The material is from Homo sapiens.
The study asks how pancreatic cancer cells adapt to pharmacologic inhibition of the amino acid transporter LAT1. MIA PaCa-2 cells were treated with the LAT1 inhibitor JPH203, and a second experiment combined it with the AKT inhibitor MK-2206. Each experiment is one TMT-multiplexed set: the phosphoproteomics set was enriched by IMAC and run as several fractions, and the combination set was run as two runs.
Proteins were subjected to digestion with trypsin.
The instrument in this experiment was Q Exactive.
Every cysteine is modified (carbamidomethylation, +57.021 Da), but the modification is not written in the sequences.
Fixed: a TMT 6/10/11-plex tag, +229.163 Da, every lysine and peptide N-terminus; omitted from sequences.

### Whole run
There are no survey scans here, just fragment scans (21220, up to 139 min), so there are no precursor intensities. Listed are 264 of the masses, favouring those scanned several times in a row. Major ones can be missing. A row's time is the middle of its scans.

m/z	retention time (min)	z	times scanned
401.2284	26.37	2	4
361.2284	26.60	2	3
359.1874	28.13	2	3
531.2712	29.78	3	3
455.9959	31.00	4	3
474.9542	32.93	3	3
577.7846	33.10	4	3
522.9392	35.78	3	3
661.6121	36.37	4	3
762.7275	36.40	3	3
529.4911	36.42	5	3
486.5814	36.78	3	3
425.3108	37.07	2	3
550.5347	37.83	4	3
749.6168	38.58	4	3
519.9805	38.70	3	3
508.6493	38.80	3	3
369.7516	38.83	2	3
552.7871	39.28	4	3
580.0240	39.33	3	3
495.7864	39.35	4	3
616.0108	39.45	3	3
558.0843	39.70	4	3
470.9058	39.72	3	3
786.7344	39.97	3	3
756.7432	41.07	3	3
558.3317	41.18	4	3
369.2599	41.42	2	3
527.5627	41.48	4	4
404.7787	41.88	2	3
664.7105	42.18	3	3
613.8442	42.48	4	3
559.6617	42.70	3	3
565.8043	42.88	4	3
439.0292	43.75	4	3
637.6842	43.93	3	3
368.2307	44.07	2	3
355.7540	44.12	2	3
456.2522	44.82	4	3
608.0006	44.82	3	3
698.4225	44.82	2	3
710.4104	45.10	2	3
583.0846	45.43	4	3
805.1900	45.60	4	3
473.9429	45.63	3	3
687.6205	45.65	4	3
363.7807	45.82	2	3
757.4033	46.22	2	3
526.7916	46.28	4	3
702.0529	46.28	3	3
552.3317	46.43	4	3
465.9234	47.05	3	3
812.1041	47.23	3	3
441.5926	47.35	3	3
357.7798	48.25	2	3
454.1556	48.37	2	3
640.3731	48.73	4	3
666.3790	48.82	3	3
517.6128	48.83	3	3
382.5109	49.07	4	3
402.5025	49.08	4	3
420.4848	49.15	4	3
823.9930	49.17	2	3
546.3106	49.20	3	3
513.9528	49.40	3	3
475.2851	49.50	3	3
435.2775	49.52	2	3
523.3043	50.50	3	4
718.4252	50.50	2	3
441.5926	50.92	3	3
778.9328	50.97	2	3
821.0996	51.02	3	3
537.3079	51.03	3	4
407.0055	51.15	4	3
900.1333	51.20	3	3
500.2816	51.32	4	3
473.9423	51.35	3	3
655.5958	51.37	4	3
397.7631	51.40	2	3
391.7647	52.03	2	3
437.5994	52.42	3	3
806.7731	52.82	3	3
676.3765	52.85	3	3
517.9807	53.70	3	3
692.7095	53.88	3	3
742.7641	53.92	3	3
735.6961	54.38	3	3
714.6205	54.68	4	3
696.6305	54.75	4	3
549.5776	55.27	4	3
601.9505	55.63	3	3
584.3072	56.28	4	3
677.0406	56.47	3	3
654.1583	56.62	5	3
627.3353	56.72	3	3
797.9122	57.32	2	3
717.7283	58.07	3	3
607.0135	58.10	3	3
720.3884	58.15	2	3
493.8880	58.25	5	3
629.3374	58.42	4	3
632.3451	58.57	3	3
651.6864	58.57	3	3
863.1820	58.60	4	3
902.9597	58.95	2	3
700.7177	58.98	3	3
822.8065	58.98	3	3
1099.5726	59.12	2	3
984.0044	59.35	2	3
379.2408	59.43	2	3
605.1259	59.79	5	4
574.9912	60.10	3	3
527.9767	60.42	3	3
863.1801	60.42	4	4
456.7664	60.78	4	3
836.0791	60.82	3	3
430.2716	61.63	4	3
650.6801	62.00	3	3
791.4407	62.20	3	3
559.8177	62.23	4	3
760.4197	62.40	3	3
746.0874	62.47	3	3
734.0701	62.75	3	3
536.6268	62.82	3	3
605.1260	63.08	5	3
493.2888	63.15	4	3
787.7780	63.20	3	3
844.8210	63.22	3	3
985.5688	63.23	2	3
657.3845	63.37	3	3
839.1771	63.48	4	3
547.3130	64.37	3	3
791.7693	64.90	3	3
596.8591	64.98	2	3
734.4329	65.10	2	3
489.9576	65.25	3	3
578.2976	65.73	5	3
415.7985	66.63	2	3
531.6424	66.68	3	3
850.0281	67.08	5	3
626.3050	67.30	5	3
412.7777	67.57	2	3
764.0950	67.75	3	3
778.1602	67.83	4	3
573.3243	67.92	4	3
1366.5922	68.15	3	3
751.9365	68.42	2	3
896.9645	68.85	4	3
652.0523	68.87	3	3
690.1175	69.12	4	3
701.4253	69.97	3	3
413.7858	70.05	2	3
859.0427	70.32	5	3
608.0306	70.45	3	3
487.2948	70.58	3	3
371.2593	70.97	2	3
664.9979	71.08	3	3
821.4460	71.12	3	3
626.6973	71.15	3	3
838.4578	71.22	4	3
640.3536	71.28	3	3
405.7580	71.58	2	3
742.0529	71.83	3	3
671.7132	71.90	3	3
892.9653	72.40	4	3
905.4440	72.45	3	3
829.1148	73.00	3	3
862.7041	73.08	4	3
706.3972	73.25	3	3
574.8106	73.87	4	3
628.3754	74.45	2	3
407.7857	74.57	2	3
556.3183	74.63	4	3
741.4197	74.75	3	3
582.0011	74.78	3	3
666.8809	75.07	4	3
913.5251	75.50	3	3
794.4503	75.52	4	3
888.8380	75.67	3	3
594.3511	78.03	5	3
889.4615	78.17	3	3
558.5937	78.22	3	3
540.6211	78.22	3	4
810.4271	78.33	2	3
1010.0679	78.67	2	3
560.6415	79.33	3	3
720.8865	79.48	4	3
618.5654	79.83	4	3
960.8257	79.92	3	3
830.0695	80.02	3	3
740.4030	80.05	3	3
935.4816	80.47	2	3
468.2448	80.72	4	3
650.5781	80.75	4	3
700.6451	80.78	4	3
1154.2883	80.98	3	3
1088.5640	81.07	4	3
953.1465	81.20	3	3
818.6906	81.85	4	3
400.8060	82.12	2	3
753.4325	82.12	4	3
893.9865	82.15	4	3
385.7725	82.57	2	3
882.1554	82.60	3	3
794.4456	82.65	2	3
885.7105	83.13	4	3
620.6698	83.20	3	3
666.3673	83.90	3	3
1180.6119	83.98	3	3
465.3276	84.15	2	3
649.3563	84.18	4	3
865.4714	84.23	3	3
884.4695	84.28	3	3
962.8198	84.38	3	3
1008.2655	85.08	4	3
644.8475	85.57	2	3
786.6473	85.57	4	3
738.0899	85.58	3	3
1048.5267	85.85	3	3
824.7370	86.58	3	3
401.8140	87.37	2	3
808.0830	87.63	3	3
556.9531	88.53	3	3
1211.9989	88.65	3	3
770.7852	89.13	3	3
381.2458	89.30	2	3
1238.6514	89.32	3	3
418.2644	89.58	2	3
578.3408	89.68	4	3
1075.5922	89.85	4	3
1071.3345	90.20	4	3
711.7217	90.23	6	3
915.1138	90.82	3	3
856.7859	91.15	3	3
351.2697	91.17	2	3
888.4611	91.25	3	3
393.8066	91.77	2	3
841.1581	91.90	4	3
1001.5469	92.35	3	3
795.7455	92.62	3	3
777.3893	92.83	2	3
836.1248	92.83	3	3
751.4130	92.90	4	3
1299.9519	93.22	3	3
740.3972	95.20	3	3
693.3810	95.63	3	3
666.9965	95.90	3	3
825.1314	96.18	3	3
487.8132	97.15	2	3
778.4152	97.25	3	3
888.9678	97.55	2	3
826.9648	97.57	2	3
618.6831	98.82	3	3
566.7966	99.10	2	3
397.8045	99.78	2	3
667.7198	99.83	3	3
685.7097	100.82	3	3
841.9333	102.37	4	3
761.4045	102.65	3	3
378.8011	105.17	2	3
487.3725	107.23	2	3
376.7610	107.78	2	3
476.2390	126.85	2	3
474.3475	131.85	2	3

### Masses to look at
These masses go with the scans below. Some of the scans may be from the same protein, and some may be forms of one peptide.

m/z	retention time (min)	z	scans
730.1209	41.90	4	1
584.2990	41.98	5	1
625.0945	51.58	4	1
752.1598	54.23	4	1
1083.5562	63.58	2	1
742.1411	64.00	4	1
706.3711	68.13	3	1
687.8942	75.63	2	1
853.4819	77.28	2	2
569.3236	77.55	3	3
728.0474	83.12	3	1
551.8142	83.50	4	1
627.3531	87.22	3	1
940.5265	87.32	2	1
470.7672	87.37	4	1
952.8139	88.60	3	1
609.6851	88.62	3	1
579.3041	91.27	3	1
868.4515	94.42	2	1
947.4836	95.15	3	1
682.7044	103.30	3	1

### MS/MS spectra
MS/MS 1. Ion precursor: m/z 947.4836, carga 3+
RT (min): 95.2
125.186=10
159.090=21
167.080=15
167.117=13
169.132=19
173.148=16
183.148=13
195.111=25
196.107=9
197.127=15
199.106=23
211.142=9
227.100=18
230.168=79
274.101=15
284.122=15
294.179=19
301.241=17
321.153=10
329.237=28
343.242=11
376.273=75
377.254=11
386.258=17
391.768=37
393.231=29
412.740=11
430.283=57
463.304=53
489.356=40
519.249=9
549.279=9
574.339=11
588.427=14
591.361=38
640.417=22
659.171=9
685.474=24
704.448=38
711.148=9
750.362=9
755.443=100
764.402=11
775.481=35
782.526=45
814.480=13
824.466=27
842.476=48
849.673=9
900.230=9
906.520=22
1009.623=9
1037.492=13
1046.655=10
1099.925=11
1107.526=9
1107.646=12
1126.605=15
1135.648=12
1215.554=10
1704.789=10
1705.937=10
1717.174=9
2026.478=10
Interpretation: VTPIDSPPVWS[Phospho]PEGYMALQSK
Assignment confidence: very strong
Labelled peaks: 755.443 is b5, 230.168 is whole tag, 376.273 is y1, 430.283 is b2, 463.304 is y2, 842.476 is b6, 591.361 is y3, 704.448 is y4, 775.481 is y5, 329.237 is b1, 824.466 is b6-H2O, 195.111 is int. PP, 199.106 is int. TP, 906.520 is y6, 640.417 is b4, 159.090 is imm(W), 294.179 is int. PPV, 169.132 is int. PV-CO, 227.100 is int. PE, 301.241 is a1, 197.127 is int. PV, 284.122 is int. PEG, 1126.605 is y8, 814.480 is a6, 183.148 is int. PI-CO, 167.117 is int. PP-CO, 1135.648 is b9, 1107.646 is a9, 574.339 is y3-NH3, 211.142 is int. PI

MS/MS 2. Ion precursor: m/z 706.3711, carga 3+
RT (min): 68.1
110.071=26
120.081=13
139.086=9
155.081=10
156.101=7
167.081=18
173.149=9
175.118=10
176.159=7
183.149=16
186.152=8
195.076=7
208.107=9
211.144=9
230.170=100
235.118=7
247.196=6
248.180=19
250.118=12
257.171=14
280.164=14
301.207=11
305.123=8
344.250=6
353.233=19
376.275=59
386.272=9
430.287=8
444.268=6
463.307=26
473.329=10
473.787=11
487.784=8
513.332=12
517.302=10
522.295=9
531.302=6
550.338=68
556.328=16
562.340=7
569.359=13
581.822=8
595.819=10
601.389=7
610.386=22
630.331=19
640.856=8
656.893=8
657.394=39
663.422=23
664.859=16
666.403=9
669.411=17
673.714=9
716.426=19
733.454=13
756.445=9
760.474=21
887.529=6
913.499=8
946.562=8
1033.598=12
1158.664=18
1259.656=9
Interpretation: RISFPGSSES[Phospho]PLSSK
Assignment confidence: strong
Labelled peaks: 230.170 is whole tag, 550.338 is y3, 376.275 is y1, 463.307 is y2, 663.422 is y4, 760.474 is y5, 716.426 is b4-NH3, 630.331 is b10-H3PO4++, 733.454 is b4, 120.081 is imm(F), 569.359 is b3-NH3, 595.819 is b9++, 522.295 is b8-H2O++, 1259.656 is b10-H3PO4, 673.714 is p-H3PO4+++, 386.272 is b1, 487.784 is b7++, 887.529 is b6, 444.268 is b6++, 531.302 is b8++

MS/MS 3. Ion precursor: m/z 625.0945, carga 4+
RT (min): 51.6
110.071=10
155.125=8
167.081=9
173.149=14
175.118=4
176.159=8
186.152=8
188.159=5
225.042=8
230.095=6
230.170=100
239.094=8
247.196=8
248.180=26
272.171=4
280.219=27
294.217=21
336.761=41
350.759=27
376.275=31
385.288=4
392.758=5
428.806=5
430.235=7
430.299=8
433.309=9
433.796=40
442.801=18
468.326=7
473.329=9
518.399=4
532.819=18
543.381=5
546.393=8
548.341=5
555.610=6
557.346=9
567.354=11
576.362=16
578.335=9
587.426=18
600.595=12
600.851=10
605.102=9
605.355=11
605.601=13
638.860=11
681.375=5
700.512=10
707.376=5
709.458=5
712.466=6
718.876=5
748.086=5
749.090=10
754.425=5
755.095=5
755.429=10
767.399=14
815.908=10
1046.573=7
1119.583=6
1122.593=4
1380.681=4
Interpretation: KLPS[Phospho]PCPDKESDK
Assignment confidence: very strong
Labelled peaks: 230.170 is whole tag, 433.796 is b4-H3PO4++, 376.275 is y1, 350.759 is b2++, 294.217 is b1++, 532.819 is y5++, 587.426 is b1, 767.399 is y9++, 600.595 is p-H3PO4++++, 638.860 is y7++, 700.512 is b2, 600.851 is p-H3PO4++++ 13C, 578.335 is y3, 707.376 is y4, 718.876 is y8++

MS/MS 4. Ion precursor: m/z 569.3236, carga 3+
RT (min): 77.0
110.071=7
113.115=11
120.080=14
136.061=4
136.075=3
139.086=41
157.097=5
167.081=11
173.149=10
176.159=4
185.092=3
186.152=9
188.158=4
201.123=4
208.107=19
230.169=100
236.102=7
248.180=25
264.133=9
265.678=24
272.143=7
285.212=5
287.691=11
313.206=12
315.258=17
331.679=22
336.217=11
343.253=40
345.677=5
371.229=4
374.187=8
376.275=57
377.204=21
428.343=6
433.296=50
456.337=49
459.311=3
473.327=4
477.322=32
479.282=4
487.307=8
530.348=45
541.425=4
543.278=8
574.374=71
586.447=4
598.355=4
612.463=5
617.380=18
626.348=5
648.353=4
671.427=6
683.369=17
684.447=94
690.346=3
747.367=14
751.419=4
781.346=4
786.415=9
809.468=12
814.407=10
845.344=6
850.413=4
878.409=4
Interpretation: LLLDPSS[Phospho]PPTK
Assignment confidence: moderate
Lower-ranked matches: LLLDPS[Phospho]SPPTK (very weak)
Same sequence; the site is what is uncertain.
Labelled peaks (best match): 230.169 is whole tag, 684.447 is b4, 574.374 is y3, 376.275 is y1, 456.337 is b2, 343.253 is b1, 477.322 is y2, 315.258 is a1, 287.691 is y3++, 336.217 is y4++, 671.427 is y4, 428.343 is a2, 541.425 is a3, 459.311 is y2-H2O

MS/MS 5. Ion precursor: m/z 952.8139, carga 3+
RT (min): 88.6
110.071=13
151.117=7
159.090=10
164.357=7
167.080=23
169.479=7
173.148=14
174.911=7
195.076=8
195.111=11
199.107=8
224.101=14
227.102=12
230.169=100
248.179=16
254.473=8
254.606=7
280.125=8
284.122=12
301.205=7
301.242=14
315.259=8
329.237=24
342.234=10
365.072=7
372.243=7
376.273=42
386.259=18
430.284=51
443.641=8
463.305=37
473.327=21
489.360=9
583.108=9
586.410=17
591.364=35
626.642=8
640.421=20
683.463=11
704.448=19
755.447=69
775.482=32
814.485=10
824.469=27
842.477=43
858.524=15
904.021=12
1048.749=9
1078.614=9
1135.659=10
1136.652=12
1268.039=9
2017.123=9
Relative to scan 1, the neutral mass is about 15.99 Da heavier. Recurring here: scan 1's b5, b6, b9, y1, y2, y3, y4 and y5.
Interpretation: VTPIDSPPVWS[Phospho]PEGYM[Oxidation]ALQSK
Assignment confidence: strong
Lower-ranked matches: VTPIDSPPVWSPEGY[Phospho]M[Oxidation]ALQSK (very weak)
Same sequence; the site is what is uncertain.
Labelled peaks (best match): 230.169 is whole tag, 755.447 is b5, 430.284 is b2, 842.477 is b6, 376.273 is y1, 463.305 is y2, 591.364 is y3, 775.482 is y5, 824.469 is b6-H2O, 329.237 is b1, 640.421 is b4, 704.448 is y4, 858.524 is y6-CH4SO, 301.242 is a1, 284.122 is int. PEG, 227.102 is int. PE, 1136.652 is b9 13C, 195.111 is int. PP, 1135.659 is b9, 159.090 is imm(W), 814.485 is a6, 199.107 is int. TP

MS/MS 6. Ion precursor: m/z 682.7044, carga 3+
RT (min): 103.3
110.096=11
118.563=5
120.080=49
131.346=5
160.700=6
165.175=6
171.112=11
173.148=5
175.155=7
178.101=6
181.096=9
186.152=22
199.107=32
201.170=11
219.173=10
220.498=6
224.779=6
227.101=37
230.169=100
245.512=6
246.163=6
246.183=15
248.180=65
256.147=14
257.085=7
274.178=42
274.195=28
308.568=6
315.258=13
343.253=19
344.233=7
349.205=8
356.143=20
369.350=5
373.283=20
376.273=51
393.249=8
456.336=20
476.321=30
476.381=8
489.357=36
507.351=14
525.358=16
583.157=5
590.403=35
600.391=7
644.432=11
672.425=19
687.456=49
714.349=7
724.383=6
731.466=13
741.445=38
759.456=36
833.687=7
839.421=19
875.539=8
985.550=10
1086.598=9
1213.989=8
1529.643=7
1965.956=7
Interpretation: LLS[Phospho]FSPEEFPTLK
Assignment confidence: strong
Labelled peaks: 230.169 is whole tag, 376.273 is y1, 120.080 is imm(F), 687.456 is y4, 489.357 is y2, 759.456 is b5-H3PO4, 590.403 is y3, 456.336 is b2, 356.143 is int. PEE, 839.421 is b5-H2O, 672.425 is b4-H3PO4, 343.253 is b1, 525.358 is b3-H3PO4, 315.258 is a1, 985.550 is b7-H3PO4, 344.233 is y4++

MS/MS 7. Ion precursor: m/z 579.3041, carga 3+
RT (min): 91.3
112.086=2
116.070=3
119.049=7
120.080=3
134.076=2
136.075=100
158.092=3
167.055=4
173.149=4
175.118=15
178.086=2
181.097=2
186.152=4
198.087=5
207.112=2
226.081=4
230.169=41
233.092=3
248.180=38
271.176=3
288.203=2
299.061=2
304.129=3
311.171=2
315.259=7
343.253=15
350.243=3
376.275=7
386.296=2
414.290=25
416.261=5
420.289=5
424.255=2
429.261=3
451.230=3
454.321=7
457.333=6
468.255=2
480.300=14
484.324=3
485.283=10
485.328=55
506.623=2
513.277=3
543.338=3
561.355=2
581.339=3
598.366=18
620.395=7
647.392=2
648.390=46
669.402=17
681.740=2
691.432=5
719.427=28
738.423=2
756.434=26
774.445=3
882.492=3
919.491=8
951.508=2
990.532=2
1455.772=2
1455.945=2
Interpretation: IAAYAYSALS[Phospho]QIR
Assignment confidence: very strong
Labelled peaks: 136.075 is imm(Y), 485.328 is b3, 648.390 is b4, 230.169 is whole tag, 719.427 is b5, 756.434 is y7-H3PO4, 414.290 is b2, 598.366 is y5-H3PO4, 669.402 is y6-H3PO4, 343.253 is b1, 175.118 is y1, 485.283 is y4-H3PO4, 919.491 is y8-H3PO4, 620.395 is a4, 315.259 is a1, 457.333 is a3, 691.432 is a5, 416.261 is y3, 158.092 is y1-NH3, 882.492 is b6, 271.176 is y2-NH3, 386.296 is a2, 990.532 is y9-H3PO4, 951.508 is b7-H2O, 112.086 is imm(R-NH3), 288.203 is y2

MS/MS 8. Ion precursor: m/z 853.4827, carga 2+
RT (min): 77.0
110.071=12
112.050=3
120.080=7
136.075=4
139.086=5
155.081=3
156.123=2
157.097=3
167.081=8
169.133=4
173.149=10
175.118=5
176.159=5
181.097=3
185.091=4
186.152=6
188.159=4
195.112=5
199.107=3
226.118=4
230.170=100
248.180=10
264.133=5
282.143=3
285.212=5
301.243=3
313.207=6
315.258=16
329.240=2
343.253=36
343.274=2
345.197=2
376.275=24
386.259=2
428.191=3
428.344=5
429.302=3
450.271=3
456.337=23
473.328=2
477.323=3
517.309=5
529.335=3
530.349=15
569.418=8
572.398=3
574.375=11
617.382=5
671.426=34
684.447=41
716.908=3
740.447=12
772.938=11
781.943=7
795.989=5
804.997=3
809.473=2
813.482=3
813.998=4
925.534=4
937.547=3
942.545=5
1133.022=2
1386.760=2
Interpretation: LLLDPSS[Phospho]PPTK
Assignment confidence: strong
Labelled peaks: 230.170 is whole tag, 684.447 is b4, 343.253 is b1, 671.426 is y4, 376.275 is y1, 456.337 is b2, 315.258 is a1, 740.447 is y5-H3PO4, 574.375 is y3, 569.418 is b3, 428.344 is a2, 477.323 is y2, 937.547 is b7-H3PO4

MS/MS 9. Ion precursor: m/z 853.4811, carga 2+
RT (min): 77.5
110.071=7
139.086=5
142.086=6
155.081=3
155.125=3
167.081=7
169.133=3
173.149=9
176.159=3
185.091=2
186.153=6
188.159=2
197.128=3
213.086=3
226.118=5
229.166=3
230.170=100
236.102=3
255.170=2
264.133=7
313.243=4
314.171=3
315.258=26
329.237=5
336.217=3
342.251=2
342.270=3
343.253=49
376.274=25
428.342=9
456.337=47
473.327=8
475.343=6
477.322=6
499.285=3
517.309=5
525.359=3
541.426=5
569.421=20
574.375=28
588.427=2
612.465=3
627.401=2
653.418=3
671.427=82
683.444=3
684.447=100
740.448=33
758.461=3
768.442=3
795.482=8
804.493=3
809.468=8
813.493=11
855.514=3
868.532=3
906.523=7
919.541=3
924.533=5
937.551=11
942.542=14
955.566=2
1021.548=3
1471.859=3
Same precursor as scan 8. Recurring here: scan 8's b1, b2, b3, b4, y1, y2, y3 and y4.
Interpretation: LLLDPSS[Phospho]PPTK
Assignment confidence: strong
Labelled peaks: 230.170 is whole tag, 684.447 is b4, 671.427 is y4, 343.253 is b1, 456.337 is b2, 740.448 is y5-H3PO4, 574.375 is y3, 315.258 is a1, 376.274 is y1, 569.421 is b3, 937.551 is b7-H3PO4, 428.342 is a2, 167.081 is int. PS-H2O, 477.322 is y2, 924.533 is y7-H3PO4, 541.426 is a3, 868.532 is b6, 804.493 is p-H3PO4++, 653.418 is y4-H2O, 213.086 is int. DP, 185.091 is int. PS

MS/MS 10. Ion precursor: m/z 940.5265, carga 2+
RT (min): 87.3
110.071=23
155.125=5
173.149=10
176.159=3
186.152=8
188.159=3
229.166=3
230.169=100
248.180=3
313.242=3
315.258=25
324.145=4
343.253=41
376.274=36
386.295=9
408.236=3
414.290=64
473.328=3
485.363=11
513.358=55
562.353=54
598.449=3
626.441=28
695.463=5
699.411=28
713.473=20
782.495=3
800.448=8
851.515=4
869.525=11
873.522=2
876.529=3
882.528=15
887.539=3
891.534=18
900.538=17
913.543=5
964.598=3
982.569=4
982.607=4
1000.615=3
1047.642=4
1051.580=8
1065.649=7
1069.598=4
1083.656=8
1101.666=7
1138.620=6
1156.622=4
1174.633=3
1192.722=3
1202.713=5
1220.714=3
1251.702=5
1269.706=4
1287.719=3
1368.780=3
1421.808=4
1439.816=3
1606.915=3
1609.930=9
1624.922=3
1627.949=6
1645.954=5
Interpretation: LAVLSSS[Phospho]LTHWK
Assignment confidence: moderate
Lower-ranked matches: LAVLSS[Phospho]SLTHWK (very weak); LAVLSSSLT[Phospho]HWK (very weak)
Same sequence; the site is what is uncertain.
Labelled peaks (best match): 230.169 is whole tag, 414.290 is b2, 513.358 is b3, 562.353 is y2, 343.253 is b1, 376.274 is y1, 626.441 is b4, 699.411 is y3, 315.258 is a1, 110.071 is imm(H), 713.473 is b5, 891.534 is p-H3PO4++, 485.363 is a3, 869.525 is b7-H3PO4, 386.295 is a2, 1083.656 is b9-H3PO4, 913.543 is y5, 695.463 is b5-H2O, 1156.622 is y8-H3PO4, 1069.598 is y7-H3PO4, 1269.706 is y9-H3PO4, 982.569 is y6-H3PO4, 982.607 is b8-H3PO4, 324.145 is int. HW, 598.449 is a4, 782.495 is b6-H2O, 1220.714 is b10-H3PO4, 1439.816 is y11-H3PO4, 1368.780 is y10-H3PO4

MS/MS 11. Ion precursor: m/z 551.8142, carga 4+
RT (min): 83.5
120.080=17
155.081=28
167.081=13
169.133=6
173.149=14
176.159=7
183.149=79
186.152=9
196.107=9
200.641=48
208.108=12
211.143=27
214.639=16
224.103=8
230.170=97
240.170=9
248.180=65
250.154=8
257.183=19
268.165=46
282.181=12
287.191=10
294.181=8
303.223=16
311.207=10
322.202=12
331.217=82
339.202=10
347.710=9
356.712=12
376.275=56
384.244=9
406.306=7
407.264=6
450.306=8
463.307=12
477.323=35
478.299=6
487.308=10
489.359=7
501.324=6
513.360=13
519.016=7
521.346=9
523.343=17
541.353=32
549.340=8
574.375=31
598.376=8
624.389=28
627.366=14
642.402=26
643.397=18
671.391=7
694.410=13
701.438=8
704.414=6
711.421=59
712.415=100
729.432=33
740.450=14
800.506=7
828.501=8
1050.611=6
Interpretation: TPITSVPLGPLASS[Phospho]PTK
Assignment confidence: very strong
Labelled peaks: 230.170 is whole tag, 331.217 is b1, 711.421 is b5-H2O, 376.275 is y1, 268.165 is int. PLG, 477.323 is y2, 729.432 is b5, 541.353 is b3, 574.375 is y3, 624.389 is b4-H2O, 642.402 is b4, 643.397 is y4-H3PO4, 523.343 is b3-H2O, 303.223 is a1, 513.360 is a3, 322.202 is y4-H3PO4++, 282.181 is int. PLA, 339.202 is int. GPLA, 828.501 is b6, 701.438 is a5, 549.340 is int. PLGPLA, 800.506 is a6, 478.299 is int. PLGPL

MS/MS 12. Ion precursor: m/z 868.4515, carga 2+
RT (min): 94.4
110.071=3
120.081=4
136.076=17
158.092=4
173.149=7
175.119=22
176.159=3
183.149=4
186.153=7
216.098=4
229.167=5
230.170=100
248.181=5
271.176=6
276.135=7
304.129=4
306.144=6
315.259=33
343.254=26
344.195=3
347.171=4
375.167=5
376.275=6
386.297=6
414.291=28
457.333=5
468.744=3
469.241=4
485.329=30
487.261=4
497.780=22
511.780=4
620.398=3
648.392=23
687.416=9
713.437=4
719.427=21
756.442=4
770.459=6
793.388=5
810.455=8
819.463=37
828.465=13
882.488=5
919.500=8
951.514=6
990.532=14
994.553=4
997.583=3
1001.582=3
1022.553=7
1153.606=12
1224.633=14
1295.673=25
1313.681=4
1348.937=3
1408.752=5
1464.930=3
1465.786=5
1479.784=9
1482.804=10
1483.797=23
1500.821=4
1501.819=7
Same neutral mass as scan 7, in a different charge state, but 3 min later. A modification may sit on another residue here, which would move the fragments between the two sites. Recurring here: that scan's b1, b2, b3, b4, b5, b6 and y1.
Interpretation: IAAYAYS[Phospho]ALSQIR
Assignment confidence: very strong
Labelled peaks: 230.170 is whole tag, 819.463 is p-H3PO4++, 315.259 is a1, 485.329 is b3, 414.291 is b2, 343.254 is b1, 1295.673 is y12-H3PO4, 648.392 is b4, 175.119 is y1, 719.427 is b5, 136.076 is imm(Y), 990.532 is y9-H3PO4, 1224.633 is y11-H3PO4, 1153.606 is y10-H3PO4, 687.416 is y6, 919.500 is y8-H3PO4, 1022.553 is b8-H3PO4, 306.144 is int. AAY, 951.514 is b7-H3PO4, 386.297 is a2, 271.176 is y2-NH3, 882.488 is b6, 457.333 is a3, 216.098 is int. SQ, 158.092 is y1-NH3, 756.442 is y7-H3PO4, 620.398 is a4

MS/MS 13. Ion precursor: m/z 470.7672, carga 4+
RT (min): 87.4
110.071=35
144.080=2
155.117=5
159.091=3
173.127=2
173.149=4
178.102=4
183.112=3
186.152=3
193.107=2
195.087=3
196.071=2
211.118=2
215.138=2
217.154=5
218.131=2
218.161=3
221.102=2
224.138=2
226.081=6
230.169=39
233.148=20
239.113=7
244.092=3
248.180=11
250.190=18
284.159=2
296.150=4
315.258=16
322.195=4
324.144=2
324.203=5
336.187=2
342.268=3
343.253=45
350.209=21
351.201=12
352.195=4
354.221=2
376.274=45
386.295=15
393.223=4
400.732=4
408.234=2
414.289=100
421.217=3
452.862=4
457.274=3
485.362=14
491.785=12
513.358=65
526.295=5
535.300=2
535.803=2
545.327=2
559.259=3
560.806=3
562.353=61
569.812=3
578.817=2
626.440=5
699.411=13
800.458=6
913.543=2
Interpretation: LAVLSSS[Phospho]LTHWK
Assignment confidence: moderate
Lower-ranked matches: LAVLSS[Phospho]SLTHWK (very weak)
Same sequence; the site is what is uncertain.
Labelled peaks (best match): 414.289 is b2, 513.358 is b3, 562.353 is y2, 343.253 is b1, 376.274 is y1, 230.169 is whole tag, 110.071 is imm(H), 350.209 is y3++, 315.258 is a1, 386.295 is a2, 485.362 is a3, 699.411 is y3, 491.785 is y6-H3PO4++, 239.113 is int. TH, 800.458 is y4, 626.440 is b4, 400.732 is y4++, 352.195 is int. LTH, 296.150 is int. HW-CO, 159.091 is imm(W), 457.274 is y5++, 211.118 is int. TH-CO, 324.144 is int. HW, 535.803 is y7-H3PO4++ 13C, 215.138 is int. LT, 221.102 is int. TH-H2O, 535.300 is y7-H3PO4++, 913.543 is y5, 578.817 is y8-H3PO4++, 545.327 is y2-NH3

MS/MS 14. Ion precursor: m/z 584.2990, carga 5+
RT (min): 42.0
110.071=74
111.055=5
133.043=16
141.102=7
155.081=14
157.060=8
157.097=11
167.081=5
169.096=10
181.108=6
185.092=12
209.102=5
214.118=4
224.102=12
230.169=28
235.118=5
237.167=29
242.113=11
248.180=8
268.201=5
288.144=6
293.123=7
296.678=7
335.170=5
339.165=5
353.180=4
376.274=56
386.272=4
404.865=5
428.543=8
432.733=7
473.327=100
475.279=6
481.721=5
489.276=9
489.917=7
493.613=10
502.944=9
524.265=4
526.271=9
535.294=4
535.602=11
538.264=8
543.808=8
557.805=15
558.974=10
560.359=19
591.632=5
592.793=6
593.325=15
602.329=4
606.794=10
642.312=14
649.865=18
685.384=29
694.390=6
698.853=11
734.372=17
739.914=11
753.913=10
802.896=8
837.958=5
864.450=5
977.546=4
Interpretation: RHS[Phospho]ASNLHALAHPAPSPGSCSPK
Assignment confidence: strong
Lower-ranked matches: RHSAS[Phospho]NLHALAHPAPSPGSCSPK (very weak)
Same sequence; the site is what is uncertain.
Labelled peaks (best match): 473.327 is y2, 110.071 is imm(H), 376.274 is y1, 237.167 is y2++, 685.384 is b11-H3PO4++, 230.169 is whole tag, 560.359 is y3, 649.865 is b10-H3PO4++, 734.372 is b11++, 133.043 is imm(C(cam)), 557.805 is b8-H3PO4++, 593.325 is b9-H3PO4++, 642.312 is b9++, 155.081 is int. PG, 224.102 is int. SPG-H2O, 185.092 is int. PS, 157.097 is int. PS-CO, 242.113 is int. SPG, 698.853 is b10++, 535.602 is b12+++, 753.913 is b12-H3PO4++, 169.096 is int. PA, 606.794 is b8++, 489.276 is b7-H3PO4++, 538.264 is b7++, 802.896 is b12++, 428.543 is b9+++, 296.678 is b3-H3PO4++, 141.102 is int. PA-CO, 489.917 is b11+++, 181.108 is int. HA-CO, 481.721 is b6++, 167.081 is int. PS-H2O, 339.165 is int. PSPG, 404.865 is b8+++, 837.958 is b14-H3PO4++, 235.118 is int. HP, 591.632 is b14+++, 209.102 is int. HA, 386.272 is b1, 977.546 is b7-H3PO4, 353.180 is int. PAPS

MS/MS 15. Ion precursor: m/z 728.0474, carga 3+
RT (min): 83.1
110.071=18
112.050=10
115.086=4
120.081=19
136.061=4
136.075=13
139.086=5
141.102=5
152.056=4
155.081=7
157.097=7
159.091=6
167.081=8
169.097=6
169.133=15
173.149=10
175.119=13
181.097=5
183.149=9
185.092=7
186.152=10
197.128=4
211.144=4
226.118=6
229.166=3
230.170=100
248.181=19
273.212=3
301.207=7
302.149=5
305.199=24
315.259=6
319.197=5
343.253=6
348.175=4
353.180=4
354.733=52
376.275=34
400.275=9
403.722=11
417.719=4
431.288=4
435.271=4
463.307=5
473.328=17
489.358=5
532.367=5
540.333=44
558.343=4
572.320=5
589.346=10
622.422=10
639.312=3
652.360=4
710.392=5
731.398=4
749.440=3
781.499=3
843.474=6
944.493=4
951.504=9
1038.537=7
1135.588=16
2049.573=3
Interpretation: AVGT[Phospho]PVAAAPSSGFAPGFLR
Assignment confidence: strong
Labelled peaks: 230.170 is whole tag, 540.333 is b4-H3PO4, 120.081 is imm(F), 1135.588 is y11, 175.119 is y1, 589.346 is y5, 400.275 is b2, 951.504 is y9, 301.207 is b1, 1038.537 is y10, 226.118 is int. APG, 302.149 is int. PGF, 572.320 is y5-NH3, 435.271 is y3, 273.212 is a1

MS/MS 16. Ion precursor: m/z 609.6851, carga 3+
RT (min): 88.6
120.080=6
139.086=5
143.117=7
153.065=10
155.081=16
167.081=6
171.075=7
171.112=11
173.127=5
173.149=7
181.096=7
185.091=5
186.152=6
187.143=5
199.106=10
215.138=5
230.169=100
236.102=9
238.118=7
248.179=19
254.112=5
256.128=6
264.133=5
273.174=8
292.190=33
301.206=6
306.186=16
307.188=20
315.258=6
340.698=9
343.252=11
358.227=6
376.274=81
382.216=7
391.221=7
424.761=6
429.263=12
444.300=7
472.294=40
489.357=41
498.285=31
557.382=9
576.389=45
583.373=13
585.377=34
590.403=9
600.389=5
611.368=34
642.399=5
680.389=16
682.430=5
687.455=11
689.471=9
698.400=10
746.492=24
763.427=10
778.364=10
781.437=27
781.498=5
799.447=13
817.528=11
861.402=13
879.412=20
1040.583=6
Interpretation: AGAS[Phospho]ISTLAGLSLK
Assignment confidence: very strong
Labelled peaks: 230.169 is whole tag, 376.274 is y1, 576.389 is y3, 489.357 is y2, 611.368 is b5-H3PO4, 498.285 is b4-H3PO4, 746.492 is y5, 879.412 is b7-H2O, 799.447 is b7-H3PO4, 429.263 is b3, 817.528 is y6, 778.364 is b6-H2O, 698.400 is b6-H3PO4, 689.471 is y4, 1040.583 is b10-H3PO4, 358.227 is b2, 301.206 is b1

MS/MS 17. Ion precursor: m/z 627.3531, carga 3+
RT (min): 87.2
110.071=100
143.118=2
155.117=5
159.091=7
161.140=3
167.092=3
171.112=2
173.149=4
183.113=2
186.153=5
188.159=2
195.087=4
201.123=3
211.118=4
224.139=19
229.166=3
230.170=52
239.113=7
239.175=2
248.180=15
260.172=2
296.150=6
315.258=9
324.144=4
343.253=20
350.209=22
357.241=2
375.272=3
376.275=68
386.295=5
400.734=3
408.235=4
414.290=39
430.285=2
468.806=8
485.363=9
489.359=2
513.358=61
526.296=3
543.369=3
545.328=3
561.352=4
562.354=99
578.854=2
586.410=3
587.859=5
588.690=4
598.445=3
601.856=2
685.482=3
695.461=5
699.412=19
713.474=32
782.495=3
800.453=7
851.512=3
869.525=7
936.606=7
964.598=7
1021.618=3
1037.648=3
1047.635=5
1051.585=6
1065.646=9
Interpretation: LAVLSSS[Phospho]LTHWK
Assignment confidence: moderate
Lower-ranked matches: LAVLSS[Phospho]SLTHWK (very weak)
Same sequence; the site is what is uncertain.
Labelled peaks (best match): 110.071 is imm(H), 562.354 is y2, 376.275 is y1, 513.358 is b3, 230.170 is whole tag, 414.290 is b2, 713.474 is b5, 350.209 is y3++, 343.253 is b1, 699.412 is y3, 315.258 is a1, 485.363 is a3, 159.091 is imm(W), 800.453 is y4, 869.525 is b7-H3PO4, 239.113 is int. TH, 296.150 is int. HW-CO, 695.461 is b5-H2O, 386.295 is a2, 211.118 is int. TH-CO, 324.144 is int. HW, 685.482 is a5, 545.328 is y2-NH3, 782.495 is b6-H2O, 400.734 is y4++, 201.123 is int. LS, 143.118 is int. AV-CO, 171.112 is int. AV, 183.113 is int. LS-H2O

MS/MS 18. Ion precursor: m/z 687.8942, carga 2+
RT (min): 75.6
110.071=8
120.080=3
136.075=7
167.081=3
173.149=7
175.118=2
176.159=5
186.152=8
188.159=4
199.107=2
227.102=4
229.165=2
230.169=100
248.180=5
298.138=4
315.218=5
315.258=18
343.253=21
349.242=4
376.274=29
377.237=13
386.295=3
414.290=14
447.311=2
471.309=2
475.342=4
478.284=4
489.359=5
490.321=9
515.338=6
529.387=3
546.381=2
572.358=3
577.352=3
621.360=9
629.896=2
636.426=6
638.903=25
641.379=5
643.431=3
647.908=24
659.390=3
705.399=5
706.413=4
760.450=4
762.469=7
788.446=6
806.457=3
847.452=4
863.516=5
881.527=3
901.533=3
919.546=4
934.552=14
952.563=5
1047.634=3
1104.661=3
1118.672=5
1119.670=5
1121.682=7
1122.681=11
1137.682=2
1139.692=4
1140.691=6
Interpretation: IATGS[Phospho]FLK
Assignment confidence: very strong
Labelled peaks: 230.169 is whole tag, 376.274 is y1, 638.903 is p-H3PO4++, 343.253 is b1, 315.258 is a1, 934.552 is y7-H3PO4, 414.290 is b2, 762.469 is y5-H3PO4, 515.338 is b3, 636.426 is y3, 788.446 is b6-H3PO4, 489.359 is y2, 863.516 is y6-H3PO4, 641.379 is b5-H3PO4, 120.080 is imm(F), 572.358 is b4, 901.533 is b7-H3PO4, 386.295 is a2

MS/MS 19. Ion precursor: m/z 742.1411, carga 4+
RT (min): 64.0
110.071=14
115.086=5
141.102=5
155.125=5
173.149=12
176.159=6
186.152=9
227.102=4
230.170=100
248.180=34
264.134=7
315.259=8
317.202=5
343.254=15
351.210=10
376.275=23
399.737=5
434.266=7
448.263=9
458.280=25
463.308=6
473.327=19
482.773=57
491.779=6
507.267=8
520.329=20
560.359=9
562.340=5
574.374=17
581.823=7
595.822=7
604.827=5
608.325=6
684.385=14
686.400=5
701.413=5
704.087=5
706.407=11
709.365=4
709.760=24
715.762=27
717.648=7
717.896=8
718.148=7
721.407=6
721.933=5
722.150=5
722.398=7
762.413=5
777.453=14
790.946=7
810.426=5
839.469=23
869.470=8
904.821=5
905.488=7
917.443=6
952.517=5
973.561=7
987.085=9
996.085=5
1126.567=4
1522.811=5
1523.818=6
Interpretation: IDSRPPS[Phospho]PEPPKQEYWGSK
Assignment confidence: very strong
Labelled peaks: 230.170 is whole tag, 482.773 is b7-H3PO4++, 458.280 is b2, 376.275 is y1, 839.469 is y10++, 520.329 is y3, 343.254 is b1, 684.385 is b4-NH3, 706.407 is y4, 351.210 is b4++, 448.263 is b6++, 717.896 is p-H3PO4++++ 13C, 315.259 is a1, 869.470 is y5, 718.148 is p-H3PO4++++ 13C2, 595.822 is b9-H3PO4++, 790.946 is y9++, 717.648 is p-H3PO4++++, 463.308 is y2, 952.517 is y12++, 701.413 is b4, 399.737 is b5++, 1126.567 is y7

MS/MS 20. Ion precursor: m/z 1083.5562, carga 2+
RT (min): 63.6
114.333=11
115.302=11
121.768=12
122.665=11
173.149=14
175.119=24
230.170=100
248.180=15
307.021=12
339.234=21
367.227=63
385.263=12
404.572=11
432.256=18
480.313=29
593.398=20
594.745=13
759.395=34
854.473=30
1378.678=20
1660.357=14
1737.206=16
Interpretation: HIISATSLSTS[Phospho]PTELGSR
Assignment confidence: weak
Lower-ranked matches: HIISATS[Phospho]LSTSPTELGSR (very weak); HIISATSLS[Phospho]TSPTELGSR (very weak); HIIS[Phospho]ATSLSTSPTELGSR (very weak)
Same sequence; the site is what is uncertain.
Labelled peaks (best match): 230.170 is whole tag, 367.227 is b1, 759.395 is y7, 480.313 is b2, 175.119 is y1, 339.234 is a1, 593.398 is b3, 432.256 is y4

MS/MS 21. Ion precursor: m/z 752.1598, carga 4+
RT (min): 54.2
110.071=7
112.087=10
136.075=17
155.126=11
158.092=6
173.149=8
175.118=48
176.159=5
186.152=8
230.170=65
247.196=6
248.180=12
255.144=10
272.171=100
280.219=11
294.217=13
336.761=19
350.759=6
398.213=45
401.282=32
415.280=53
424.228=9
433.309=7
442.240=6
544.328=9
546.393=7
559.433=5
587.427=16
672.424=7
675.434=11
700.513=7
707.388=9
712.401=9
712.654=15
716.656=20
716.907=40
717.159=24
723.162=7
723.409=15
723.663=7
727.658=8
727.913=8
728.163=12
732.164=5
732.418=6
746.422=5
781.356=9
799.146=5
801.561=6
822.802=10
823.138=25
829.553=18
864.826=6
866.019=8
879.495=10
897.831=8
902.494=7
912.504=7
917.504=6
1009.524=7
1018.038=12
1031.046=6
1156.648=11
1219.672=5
Interpretation: KLEPGGFGEKPVRPGGGDTS[Phospho]PR
Assignment confidence: strong
Lower-ranked matches: KLEPGGFGEKPVRPGGGDT[Phospho]SPR (very weak)
Same sequence; the site is what is uncertain.
Labelled peaks (best match): 272.171 is y2, 230.170 is whole tag, 415.280 is b3++, 175.118 is y1, 823.138 is b18+++ 13C, 829.553 is b3, 587.427 is b1, 294.217 is b1++, 728.163 is p-H3PO4++++ 13C2, 822.802 is b18+++, 255.144 is y2-NH3, 112.087 is imm(R-NH3), 544.328 is int. GEK, 727.913 is p-H3PO4++++ 13C, 727.658 is p-H3PO4++++, 866.019 is b10++, 700.513 is b2, 350.759 is b2++, 158.092 is y1-NH3, 801.561 is a3, 442.240 is y4-H3PO4, 559.433 is a1

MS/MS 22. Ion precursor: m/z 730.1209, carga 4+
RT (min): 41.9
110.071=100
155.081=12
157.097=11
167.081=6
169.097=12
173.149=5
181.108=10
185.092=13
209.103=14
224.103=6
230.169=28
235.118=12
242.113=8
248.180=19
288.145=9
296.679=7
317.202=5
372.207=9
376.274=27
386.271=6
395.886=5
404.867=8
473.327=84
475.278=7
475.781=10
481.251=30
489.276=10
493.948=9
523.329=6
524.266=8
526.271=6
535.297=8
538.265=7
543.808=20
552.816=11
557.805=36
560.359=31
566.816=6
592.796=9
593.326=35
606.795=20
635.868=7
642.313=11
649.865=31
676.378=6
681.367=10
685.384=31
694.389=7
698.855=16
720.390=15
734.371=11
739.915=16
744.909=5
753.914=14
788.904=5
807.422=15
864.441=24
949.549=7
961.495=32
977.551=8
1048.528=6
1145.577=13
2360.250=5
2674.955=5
Same neutral mass as scan 14, in a different charge state and at about the same time. The peaks in common include scan 14's b8++, b8+++, b9++, b10++, b11++, y1, y2 and y3.
Interpretation: RHS[Phospho]ASNLHALAHPAPSPGSCSPK
Assignment confidence: strong
Lower-ranked matches: RHSAS[Phospho]NLHALAHPAPSPGSCSPK (very weak)
Same sequence; the site is what is uncertain.
Labelled peaks (best match): 110.071 is imm(H), 473.327 is y2, 557.805 is b8-H3PO4++, 593.326 is b9-H3PO4++, 961.495 is y7, 560.359 is y3, 649.865 is b10-H3PO4++, 685.384 is b11-H3PO4++, 481.251 is y7++, 230.169 is whole tag, 376.274 is y1, 864.441 is y6, 606.795 is b8++, 698.855 is b10++, 720.390 is y4, 807.422 is y5, 753.914 is b12-H3PO4++, 209.103 is int. HA, 1145.577 is y9, 185.092 is int. PS, 155.081 is int. PG, 235.118 is int. HP, 169.097 is int. PA, 734.371 is b11++, 642.313 is b9++, 157.097 is int. PS-CO, 181.108 is int. HA-CO, 489.276 is b7-H3PO4++, 404.867 is b8+++, 977.551 is b7-H3PO4, 242.113 is int. SPG, 538.265 is b7++, 296.679 is b3-H3PO4++, 1048.528 is y8, 224.103 is int. SPG-H2O, 523.329 is b2, 167.081 is int. PS-H2O, 386.271 is b1

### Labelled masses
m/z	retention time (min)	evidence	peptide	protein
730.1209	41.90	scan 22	RHS[Phospho]ASNLHALAHPAPSPGSCSPK (site uncertain)	ZFP36L2
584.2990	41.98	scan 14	RHS[Phospho]ASNLHALAHPAPSPGSCSPK (site uncertain)	ZFP36L2
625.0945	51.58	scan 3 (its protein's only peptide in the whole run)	KLPS[Phospho]PCPDKESDK	ESPL1 (rests on one peptide)
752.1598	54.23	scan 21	KLEPGGFGEKPVRPGGGDTS[Phospho]PR (site uncertain)	PRRC2B
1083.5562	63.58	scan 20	HIISATSLSTS[Phospho]PTELGSR (uncertain)	PRRC2B, if the peptide is right
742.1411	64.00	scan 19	IDSRPPS[Phospho]PEPPKQEYWGSK	ZFHX3
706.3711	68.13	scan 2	RISFPGSSES[Phospho]PLSSK	ZFHX3
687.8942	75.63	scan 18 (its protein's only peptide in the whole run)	IATGS[Phospho]FLK	PAICS (rests on one peptide)
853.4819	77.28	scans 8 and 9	LLLDPSS[Phospho]PPTK	LAMTOR1
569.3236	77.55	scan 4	LLLDPSS[Phospho]PPTK (site uncertain)	LAMTOR1
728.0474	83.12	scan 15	AVGT[Phospho]PVAAAPSSGFAPGFLR	ZFP36L2
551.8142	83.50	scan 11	TPITSVPLGPLASS[Phospho]PTK	ZFHX3
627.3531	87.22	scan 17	LAVLSSS[Phospho]LTHWK (site uncertain)	LAMTOR1
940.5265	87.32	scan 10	LAVLSSS[Phospho]LTHWK (site uncertain)	LAMTOR1
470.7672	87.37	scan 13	LAVLSSS[Phospho]LTHWK (site uncertain)	LAMTOR1
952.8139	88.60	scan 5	VTPIDSPPVWS[Phospho]PEGYM[Oxidation]ALQSK (site uncertain)	PRRC2B
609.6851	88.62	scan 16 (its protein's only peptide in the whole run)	AGAS[Phospho]ISTLAGLSLK	DCTN4 (rests on one peptide)
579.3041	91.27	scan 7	IAAYAYSALS[Phospho]QIR	LAMTOR1
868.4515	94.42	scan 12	IAAYAYS[Phospho]ALSQIR	LAMTOR1
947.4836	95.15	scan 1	VTPIDSPPVWS[Phospho]PEGYMALQSK	PRRC2B
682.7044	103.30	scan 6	LLS[Phospho]FSPEEFPTLK	PRRC2B

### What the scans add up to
- Scans 1, 5, 6 and 21: 3 peptides of Protein PRRC2B (PRRC2B, Q5JSZ5). These scans cover residues 164-176, 735-755 and 1434-1455 of its 2229 residues. Scan 20 may belong here too.
- Scans 2, 11 and 19: 3 peptides of Zinc finger homeobox protein 3 (ZFHX3, Q15911). These scans cover residues 413-429, 1195-1209 and 2224-2242 of its 3703 residues.
- Scans 4, 7, 8, 9, 10, 12, 13 and 17: 3 peptides of Ragulator complex protein LAMTOR1 (LAMTOR1, Q6IAA8). These scans cover residues 21-31, 92-103 and 135-147 of its 161 residues.
- Scans 14, 15 and 22: 2 peptides of mRNA decay activator protein ZFP36L2 (ZFP36L2, P47974). These scans cover residues 35-77 of its 494 residues.